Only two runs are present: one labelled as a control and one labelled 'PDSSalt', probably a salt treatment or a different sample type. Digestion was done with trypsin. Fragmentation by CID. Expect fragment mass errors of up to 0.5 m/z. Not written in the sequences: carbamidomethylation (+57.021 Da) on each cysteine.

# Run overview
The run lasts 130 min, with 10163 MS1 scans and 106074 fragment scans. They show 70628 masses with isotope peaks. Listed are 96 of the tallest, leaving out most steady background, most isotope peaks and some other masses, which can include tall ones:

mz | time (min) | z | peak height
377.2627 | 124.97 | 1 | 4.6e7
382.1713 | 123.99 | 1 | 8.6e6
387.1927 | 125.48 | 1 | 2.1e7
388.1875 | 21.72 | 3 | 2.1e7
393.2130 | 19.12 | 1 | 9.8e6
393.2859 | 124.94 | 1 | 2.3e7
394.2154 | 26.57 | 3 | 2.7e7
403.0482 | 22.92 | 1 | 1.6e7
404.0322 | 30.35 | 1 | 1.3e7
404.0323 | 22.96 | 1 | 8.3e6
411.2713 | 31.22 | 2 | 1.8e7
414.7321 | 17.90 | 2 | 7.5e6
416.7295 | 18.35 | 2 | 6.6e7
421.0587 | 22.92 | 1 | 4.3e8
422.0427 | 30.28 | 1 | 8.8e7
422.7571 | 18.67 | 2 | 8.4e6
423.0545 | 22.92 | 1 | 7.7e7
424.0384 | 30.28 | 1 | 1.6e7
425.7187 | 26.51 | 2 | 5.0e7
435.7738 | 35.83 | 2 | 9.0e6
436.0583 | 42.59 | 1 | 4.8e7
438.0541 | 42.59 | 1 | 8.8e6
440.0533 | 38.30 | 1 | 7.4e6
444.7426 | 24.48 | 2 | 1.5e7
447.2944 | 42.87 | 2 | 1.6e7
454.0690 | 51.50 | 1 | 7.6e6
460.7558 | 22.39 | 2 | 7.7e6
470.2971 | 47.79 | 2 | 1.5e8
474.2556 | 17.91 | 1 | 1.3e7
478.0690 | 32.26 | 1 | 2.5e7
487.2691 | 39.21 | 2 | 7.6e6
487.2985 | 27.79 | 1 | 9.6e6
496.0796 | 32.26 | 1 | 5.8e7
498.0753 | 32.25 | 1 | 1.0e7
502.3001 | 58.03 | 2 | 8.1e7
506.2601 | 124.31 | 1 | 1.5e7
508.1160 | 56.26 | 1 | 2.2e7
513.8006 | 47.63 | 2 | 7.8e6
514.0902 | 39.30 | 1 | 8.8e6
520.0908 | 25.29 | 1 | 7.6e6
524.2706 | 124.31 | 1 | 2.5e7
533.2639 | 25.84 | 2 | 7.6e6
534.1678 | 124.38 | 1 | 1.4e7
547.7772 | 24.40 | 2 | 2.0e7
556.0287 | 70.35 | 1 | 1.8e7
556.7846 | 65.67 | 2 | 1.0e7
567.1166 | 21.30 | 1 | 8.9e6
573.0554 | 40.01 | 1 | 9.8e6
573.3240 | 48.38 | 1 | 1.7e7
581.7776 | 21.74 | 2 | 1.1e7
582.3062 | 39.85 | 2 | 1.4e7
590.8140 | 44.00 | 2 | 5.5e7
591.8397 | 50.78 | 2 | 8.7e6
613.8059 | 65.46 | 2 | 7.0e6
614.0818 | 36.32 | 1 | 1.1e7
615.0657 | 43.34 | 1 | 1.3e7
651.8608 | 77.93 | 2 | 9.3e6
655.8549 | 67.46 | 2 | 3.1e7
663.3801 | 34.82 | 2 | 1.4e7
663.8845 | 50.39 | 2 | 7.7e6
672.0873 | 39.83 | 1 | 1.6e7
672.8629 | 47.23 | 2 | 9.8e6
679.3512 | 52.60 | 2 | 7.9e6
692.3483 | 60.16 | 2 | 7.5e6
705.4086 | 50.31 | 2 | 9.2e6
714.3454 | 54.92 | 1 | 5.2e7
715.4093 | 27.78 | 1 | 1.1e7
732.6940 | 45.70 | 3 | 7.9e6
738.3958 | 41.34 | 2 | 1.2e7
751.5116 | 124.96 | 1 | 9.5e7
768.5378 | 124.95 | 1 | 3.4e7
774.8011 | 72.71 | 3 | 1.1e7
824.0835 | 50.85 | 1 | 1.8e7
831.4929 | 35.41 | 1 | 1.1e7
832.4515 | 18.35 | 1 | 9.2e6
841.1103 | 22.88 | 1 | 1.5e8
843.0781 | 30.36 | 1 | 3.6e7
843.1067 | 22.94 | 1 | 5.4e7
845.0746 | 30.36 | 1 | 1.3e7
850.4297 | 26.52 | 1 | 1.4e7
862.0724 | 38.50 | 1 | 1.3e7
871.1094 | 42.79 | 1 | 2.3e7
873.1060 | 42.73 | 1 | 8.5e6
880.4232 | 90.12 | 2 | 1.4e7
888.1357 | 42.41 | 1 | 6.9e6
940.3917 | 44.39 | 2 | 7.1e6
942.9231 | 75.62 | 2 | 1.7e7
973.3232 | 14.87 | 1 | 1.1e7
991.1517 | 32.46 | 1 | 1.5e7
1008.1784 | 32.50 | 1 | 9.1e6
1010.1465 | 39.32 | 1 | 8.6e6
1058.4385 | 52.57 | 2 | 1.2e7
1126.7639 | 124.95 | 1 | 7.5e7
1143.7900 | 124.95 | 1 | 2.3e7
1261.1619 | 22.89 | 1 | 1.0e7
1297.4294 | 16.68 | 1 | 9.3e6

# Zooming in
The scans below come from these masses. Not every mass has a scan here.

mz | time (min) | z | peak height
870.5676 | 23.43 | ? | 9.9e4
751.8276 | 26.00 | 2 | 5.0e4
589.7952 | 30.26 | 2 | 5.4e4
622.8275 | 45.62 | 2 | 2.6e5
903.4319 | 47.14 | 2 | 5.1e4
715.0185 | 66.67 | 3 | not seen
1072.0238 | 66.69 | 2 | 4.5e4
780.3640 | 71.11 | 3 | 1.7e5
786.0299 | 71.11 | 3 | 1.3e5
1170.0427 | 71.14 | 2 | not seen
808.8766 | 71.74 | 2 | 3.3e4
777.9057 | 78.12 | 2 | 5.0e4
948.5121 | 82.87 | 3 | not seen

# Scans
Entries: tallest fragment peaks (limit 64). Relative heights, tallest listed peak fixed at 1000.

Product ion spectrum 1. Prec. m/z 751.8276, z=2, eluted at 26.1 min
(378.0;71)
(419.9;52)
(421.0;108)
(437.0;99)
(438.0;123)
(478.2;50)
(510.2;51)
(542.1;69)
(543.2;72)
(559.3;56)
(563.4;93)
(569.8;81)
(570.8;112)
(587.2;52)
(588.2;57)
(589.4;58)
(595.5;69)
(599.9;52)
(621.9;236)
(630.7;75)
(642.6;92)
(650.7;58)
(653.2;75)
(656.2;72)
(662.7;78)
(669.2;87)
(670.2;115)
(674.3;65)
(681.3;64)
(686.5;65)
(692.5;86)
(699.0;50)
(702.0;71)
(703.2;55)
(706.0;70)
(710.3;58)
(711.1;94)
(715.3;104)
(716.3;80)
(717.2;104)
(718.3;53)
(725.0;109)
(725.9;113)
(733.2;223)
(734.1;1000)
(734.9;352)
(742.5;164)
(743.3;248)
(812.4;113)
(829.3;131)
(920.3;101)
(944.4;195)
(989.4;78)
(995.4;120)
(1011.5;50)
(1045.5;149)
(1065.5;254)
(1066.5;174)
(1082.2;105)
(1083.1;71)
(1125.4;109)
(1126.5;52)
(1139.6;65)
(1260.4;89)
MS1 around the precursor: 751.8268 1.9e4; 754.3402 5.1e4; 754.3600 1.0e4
Peaks accounted for:
478.2 y4
742.5 y6
829.3 y7
944.4 y8
1045.5 y9
587.2 y10²⁺
1260.4 y11
559.3 b5
674.3 b6
812.4 y7-NH3
656.2 b6-H2O
Match: ELSQTDSTYDSEK, very high

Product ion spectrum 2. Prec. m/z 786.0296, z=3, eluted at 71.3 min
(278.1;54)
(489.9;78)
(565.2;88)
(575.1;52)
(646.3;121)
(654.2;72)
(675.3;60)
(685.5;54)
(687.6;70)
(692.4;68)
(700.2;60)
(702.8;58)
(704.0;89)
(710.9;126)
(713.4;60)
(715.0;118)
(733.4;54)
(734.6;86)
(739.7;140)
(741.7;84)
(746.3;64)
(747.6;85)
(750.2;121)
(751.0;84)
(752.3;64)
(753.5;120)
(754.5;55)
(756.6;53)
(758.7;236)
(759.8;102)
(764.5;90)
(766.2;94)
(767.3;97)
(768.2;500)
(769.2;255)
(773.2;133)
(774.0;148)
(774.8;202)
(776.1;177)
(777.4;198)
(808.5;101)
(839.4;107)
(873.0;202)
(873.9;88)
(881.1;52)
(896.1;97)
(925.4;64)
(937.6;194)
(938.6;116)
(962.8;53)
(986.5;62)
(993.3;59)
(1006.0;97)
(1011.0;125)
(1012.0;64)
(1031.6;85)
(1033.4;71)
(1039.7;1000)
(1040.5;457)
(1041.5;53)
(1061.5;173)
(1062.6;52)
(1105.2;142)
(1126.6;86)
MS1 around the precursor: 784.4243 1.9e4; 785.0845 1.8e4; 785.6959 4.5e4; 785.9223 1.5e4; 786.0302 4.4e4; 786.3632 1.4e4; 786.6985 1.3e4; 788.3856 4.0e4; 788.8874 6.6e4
Peaks accounted for:
565.2 y5
808.5 y14²⁺
873.0 y15²⁺
937.6 y16²⁺
1011.0 y17²⁺
1039.7 y18²⁺
278.1 b2
675.3 b11²⁺
710.9 b12²⁺
896.1 b15²⁺
1061.5 b18²⁺
1105.2 b19²⁺
925.4 a8
839.4 b7 or b14²⁺
Match: NYGFEEVNHQMAEQLAM(ox)ISK with an M+1 precursor, very high

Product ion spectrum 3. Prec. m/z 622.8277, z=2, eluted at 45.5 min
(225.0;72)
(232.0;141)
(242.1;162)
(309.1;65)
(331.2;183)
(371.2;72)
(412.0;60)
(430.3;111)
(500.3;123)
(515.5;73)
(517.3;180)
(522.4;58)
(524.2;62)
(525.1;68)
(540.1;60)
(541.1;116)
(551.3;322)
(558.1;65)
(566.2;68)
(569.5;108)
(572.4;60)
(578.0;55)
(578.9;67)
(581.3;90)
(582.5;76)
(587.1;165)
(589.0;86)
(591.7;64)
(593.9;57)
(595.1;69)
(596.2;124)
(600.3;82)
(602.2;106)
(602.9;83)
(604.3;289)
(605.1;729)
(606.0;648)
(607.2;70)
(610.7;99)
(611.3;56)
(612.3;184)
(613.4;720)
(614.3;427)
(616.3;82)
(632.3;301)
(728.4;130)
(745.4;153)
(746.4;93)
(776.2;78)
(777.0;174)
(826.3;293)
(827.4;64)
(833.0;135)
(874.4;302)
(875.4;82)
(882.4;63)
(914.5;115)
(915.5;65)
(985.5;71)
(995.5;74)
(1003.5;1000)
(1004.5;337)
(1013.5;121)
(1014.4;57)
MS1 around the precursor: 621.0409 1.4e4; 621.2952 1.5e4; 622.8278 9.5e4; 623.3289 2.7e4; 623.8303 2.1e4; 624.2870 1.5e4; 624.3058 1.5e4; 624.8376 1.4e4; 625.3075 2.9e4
Peaks accounted for:
232.0 y2
331.2 y3
430.3 y4
517.3 y5
632.3 y6
745.4 y7
874.4 y8
1003.5 y9
566.2 y10²⁺
242.1 b2
371.2 b3
728.4 b6
914.5 b8
1013.5 b9
225.0 b2-NH3
596.2 b5-NH3
995.5 b9-H2O
500.3 b4 or y5-NH3
746.4 y7 M+1
875.4 y8 M+1
915.5 b8 M+1
1004.5 y9 M+1
1014.4 b9 M+1
Match: LQEELDSVVGR, very high

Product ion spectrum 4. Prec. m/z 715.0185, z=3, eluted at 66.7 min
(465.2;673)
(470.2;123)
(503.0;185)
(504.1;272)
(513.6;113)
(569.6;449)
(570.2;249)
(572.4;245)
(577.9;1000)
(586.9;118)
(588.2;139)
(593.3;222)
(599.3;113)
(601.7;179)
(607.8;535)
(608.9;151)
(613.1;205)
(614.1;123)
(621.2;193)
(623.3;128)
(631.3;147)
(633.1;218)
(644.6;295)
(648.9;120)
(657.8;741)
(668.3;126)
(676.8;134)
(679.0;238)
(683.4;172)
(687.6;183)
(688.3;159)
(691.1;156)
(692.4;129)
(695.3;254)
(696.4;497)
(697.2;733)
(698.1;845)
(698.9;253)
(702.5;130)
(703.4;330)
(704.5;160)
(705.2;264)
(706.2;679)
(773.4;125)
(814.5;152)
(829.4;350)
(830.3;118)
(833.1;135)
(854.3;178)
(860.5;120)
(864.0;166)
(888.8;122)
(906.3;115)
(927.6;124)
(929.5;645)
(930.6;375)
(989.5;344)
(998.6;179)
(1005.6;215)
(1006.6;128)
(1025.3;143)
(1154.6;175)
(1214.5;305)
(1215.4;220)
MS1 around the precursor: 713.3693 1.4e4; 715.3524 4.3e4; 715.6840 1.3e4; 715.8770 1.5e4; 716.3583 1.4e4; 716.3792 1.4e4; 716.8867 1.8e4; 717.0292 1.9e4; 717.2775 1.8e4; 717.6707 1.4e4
Peaks accounted for:
703.4 y7
929.5 y9
465.2 y9²⁺
1154.6 y12
577.9 y12²⁺
657.8 y13²⁺
864.0 y17²⁺
631.3 b6
829.4 b8
989.5 b9
572.4 b11²⁺
1214.5 b12
607.8 b12²⁺
814.5 y16²⁺ or y8-H2O
704.5 y7 M+1
830.3 b8 M+1
930.6 y9 M+1
1215.4 b12 M+1
Match: EMGVVDVVCPGAPETAAEALK, high

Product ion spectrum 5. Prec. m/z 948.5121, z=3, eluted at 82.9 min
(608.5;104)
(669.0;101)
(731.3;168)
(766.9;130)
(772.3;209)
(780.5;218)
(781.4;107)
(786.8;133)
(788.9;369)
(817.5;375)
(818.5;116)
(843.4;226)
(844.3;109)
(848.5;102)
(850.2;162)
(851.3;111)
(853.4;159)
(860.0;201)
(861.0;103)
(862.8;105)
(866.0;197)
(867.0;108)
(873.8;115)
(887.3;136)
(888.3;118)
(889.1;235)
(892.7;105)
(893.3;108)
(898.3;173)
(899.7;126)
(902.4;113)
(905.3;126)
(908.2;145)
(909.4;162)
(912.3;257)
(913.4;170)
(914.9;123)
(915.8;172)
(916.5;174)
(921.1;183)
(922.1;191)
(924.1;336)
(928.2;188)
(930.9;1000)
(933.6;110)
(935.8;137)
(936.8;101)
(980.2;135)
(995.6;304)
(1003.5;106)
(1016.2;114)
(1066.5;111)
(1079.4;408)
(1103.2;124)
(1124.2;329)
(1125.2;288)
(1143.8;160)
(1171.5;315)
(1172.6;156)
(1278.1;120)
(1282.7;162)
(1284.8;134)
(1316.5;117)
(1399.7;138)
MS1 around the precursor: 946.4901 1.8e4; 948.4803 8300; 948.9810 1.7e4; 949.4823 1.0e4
Peaks accounted for:
995.6 y9
1066.5 y10
1282.7 y12
788.9 y15²⁺
780.5 b15²⁺
924.1 b18²⁺
1171.5 b23²⁺
Match: ITGHNGFPVVDEPPVSEAPELVGLVLR with an M+2 precursor, low

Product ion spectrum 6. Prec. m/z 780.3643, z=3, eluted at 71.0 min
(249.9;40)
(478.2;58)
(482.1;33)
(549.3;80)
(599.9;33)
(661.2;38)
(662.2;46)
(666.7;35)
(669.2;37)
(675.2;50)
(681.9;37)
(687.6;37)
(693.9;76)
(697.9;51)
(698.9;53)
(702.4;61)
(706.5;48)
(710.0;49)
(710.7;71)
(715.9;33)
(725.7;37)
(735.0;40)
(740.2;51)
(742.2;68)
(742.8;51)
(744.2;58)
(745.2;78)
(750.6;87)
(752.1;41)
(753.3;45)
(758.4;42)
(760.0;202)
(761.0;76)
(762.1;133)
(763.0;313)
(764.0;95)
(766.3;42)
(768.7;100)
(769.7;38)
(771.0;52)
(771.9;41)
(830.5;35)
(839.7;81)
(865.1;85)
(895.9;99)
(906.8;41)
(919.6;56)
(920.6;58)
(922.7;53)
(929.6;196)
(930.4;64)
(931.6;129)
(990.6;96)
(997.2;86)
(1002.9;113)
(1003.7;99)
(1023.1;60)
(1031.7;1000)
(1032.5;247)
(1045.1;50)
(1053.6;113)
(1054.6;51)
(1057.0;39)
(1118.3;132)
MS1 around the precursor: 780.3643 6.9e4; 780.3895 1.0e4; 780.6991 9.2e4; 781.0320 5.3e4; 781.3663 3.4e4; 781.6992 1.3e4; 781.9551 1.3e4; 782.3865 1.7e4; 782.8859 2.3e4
Peaks accounted for:
478.2 y4
549.3 y5
919.6 y8
990.6 y9
693.9 y12²⁺
865.1 y15²⁺
929.6 y16²⁺
1002.9 y17²⁺
1031.7 y18²⁺
740.2 b6
839.7 b14²⁺
895.9 b15²⁺
931.6 b16²⁺
997.2 b17²⁺
1053.6 b18²⁺
Match: NYGFEEVNHQMAEQLAMISK, very high

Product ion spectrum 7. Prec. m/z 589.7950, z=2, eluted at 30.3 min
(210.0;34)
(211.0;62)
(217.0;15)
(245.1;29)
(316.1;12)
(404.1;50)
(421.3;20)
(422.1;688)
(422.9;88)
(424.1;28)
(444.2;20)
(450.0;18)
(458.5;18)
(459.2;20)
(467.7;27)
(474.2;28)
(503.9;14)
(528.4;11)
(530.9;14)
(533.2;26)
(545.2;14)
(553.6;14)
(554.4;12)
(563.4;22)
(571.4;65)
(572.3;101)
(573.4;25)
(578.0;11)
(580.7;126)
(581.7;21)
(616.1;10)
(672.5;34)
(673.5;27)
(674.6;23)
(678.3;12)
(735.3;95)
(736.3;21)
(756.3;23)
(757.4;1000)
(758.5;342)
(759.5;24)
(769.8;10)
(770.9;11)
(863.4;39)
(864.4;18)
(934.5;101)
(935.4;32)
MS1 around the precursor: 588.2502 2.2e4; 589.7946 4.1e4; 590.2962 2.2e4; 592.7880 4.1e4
Peaks accounted for:
563.4 y5
735.3 y7
934.5 y9
467.7 y9²⁺
533.2 y10²⁺
245.1 b2
580.7 p-H2O²⁺
736.3 y7 M+1
935.4 y9 M+1
Match: LMAQGDTSSLR, very high

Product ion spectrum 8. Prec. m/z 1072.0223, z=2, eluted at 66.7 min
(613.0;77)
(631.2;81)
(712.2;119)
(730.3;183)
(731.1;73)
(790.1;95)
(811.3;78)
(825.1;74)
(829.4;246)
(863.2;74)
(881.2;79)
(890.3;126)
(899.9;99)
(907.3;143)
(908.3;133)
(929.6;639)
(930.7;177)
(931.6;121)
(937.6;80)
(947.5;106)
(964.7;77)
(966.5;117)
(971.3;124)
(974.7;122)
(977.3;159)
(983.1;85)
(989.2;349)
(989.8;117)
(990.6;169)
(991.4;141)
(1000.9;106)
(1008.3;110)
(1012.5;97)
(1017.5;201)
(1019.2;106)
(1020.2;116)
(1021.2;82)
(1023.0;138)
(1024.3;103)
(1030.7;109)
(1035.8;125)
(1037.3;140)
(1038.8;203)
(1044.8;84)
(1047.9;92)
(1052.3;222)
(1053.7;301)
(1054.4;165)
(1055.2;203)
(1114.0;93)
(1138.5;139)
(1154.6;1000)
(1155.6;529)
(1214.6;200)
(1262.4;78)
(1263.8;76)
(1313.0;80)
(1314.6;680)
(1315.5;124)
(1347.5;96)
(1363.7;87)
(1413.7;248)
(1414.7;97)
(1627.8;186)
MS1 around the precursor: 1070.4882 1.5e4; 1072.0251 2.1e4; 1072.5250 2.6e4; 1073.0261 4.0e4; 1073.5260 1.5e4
The same neutral mass as scan 4, in a different charge state and at about the same time. Recurring here: scan 4's b6, b8, b12, y9 and y12.
Peaks accounted for:
929.6 y9
1154.6 y12
1314.6 y13
1413.7 y14
1627.8 y16
631.2 b6
730.3 b7
829.4 b8
1214.6 b12
712.2 b7-H2O
811.3 b8-H2O
731.1 b7 M+1
930.7 y9 M+1
1155.6 y12 M+1
1315.5 y13 M+1
1414.7 y14 M+1
Match: EMGVVDVVCPGAPETAAEALK, high

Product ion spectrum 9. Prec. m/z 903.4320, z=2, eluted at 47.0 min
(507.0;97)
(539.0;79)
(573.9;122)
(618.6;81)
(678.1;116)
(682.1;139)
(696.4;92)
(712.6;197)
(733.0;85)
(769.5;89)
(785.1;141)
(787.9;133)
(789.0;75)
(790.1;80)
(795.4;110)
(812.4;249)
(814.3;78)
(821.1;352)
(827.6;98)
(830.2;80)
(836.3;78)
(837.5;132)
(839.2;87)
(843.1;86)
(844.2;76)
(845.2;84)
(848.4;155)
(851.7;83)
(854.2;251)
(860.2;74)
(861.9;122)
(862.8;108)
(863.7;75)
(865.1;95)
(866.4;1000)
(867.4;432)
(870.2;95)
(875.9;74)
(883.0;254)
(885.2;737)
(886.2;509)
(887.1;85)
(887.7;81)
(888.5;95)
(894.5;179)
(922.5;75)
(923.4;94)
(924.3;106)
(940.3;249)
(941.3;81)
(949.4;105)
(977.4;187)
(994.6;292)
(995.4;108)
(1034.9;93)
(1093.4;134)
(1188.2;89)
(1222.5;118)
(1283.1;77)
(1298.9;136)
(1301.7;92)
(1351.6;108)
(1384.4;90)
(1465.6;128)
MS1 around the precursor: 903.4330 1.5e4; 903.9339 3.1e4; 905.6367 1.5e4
Peaks accounted for:
682.1 y6
769.5 y7
866.4 y8
994.6 y9
1093.4 y10
1222.5 y11
1351.6 y12
1465.6 y13
790.1 y14²⁺
812.4 b8
940.3 b9
848.4 y8-H2O
977.4 y9-NH3
696.4 b7-NH3
795.4 b8-NH3
922.5 b9-H2O
923.4 b9-NH3
894.5 p-H2O²⁺
867.4 y8 M+1
941.3 b9 M+1
995.4 y9 M+1
Match: GLGLNEEVQPSMESSTK, very high

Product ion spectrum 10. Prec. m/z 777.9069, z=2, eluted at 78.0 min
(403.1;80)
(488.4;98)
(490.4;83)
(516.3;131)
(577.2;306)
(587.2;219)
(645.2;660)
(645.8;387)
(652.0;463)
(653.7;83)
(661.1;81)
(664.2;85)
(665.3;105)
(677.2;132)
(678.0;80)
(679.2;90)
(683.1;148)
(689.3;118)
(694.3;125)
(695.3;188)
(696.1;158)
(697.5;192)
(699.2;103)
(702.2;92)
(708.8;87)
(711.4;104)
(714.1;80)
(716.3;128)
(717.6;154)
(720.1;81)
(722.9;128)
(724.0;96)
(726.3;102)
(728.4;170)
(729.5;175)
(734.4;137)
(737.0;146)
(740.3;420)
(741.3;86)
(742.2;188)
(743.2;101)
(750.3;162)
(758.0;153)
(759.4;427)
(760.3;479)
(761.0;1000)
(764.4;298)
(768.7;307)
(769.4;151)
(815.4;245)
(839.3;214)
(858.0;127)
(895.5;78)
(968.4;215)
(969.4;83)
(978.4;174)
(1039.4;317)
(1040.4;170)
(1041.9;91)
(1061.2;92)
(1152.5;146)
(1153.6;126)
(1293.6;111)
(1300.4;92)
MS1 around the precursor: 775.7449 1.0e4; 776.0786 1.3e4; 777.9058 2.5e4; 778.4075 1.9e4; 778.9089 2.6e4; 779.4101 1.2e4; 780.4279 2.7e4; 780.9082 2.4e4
Peaks accounted for:
577.2 y5
740.3 y6
839.3 y7
968.4 y8
1039.4 y9
1152.5 y10
403.1 b4
516.3 b5
587.2 b6
716.3 b7
815.4 b8
978.4 b9
1293.6 b12
488.4 a5
768.7 p-H2O²⁺
741.3 y6 M+1
969.4 y8 M+1
1040.4 y9 M+1
1153.6 y10 M+1
Match: LAAFLAEVYSEVDK, very high

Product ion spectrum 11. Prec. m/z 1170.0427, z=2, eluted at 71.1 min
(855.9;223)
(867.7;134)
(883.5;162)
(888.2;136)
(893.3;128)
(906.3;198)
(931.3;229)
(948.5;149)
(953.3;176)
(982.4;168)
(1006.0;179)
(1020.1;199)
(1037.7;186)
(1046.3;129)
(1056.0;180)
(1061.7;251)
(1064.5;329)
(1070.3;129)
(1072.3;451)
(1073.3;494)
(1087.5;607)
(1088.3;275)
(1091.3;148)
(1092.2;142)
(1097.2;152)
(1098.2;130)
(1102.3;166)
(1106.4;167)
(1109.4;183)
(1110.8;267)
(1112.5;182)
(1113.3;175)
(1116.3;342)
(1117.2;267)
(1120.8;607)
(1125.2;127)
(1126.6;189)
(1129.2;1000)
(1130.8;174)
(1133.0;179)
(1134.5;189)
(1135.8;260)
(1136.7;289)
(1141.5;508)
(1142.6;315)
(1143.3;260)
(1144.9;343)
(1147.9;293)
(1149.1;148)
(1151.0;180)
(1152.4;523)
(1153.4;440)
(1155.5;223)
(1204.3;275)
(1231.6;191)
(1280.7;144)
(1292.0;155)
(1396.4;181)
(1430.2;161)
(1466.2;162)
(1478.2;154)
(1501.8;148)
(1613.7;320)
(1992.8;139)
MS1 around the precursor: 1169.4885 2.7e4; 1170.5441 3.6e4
Peaks accounted for:
953.3 b8
1992.8 b17
1097.2 b19²⁺
1231.6 y11-H2O
1072.3 b9-H2O
1073.3 b9-NH3
Match: NYGFEEVNHQMAEQLAMISK, high

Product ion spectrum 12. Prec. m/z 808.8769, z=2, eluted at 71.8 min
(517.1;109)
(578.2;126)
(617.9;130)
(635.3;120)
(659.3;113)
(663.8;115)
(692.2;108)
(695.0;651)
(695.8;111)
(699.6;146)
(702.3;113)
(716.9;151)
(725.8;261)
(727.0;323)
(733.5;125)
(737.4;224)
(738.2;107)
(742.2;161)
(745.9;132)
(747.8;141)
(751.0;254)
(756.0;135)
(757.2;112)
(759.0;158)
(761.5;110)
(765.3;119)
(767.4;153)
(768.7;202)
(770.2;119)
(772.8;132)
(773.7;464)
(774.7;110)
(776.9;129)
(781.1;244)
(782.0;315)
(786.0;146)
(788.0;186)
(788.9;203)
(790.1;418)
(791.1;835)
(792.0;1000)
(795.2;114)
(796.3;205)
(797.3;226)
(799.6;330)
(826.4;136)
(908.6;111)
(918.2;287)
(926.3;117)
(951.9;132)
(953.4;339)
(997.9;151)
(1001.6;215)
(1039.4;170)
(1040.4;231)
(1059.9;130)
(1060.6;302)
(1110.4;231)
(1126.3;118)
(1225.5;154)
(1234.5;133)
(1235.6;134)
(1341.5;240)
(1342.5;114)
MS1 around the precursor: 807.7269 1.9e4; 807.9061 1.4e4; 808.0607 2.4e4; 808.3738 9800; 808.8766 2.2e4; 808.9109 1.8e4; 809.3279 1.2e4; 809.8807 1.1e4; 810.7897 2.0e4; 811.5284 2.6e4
Peaks accounted for:
578.2 y5
792.0 y7
1341.5 y12
926.3 b8
1039.4 b9
1110.4 b10
1225.5 b11
737.4 b6-NH3
799.6 p-H2O²⁺
738.2 b6-NH3 M+1
1342.5 y12 M+1
Match: FKPFSFATLADDEE, high

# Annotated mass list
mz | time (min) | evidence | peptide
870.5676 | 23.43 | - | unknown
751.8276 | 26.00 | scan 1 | ELSQTDSTYDSEK
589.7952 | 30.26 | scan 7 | LMAQGDTSSLR
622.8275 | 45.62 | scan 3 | LQEELDSVVGR
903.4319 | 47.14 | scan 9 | GLGLNEEVQPSMESSTK
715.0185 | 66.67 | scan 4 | EMGVVDVVCPGAPETAAEALK
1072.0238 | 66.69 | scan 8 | EMGVVDVVCPGAPETAAEALK
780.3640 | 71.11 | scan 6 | NYGFEEVNHQMAEQLAMISK
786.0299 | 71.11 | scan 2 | NYGFEEVNHQMAEQLAM(ox)ISK with an M+1 precursor
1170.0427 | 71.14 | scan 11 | NYGFEEVNHQMAEQLAMISK
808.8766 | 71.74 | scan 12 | FKPFSFATLADDEE
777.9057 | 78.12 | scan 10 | LAAFLAEVYSEVDK
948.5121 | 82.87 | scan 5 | ITGHNGFPVVDEPPVSEAPELVGLVLR with an M+2 precursor (uncertain)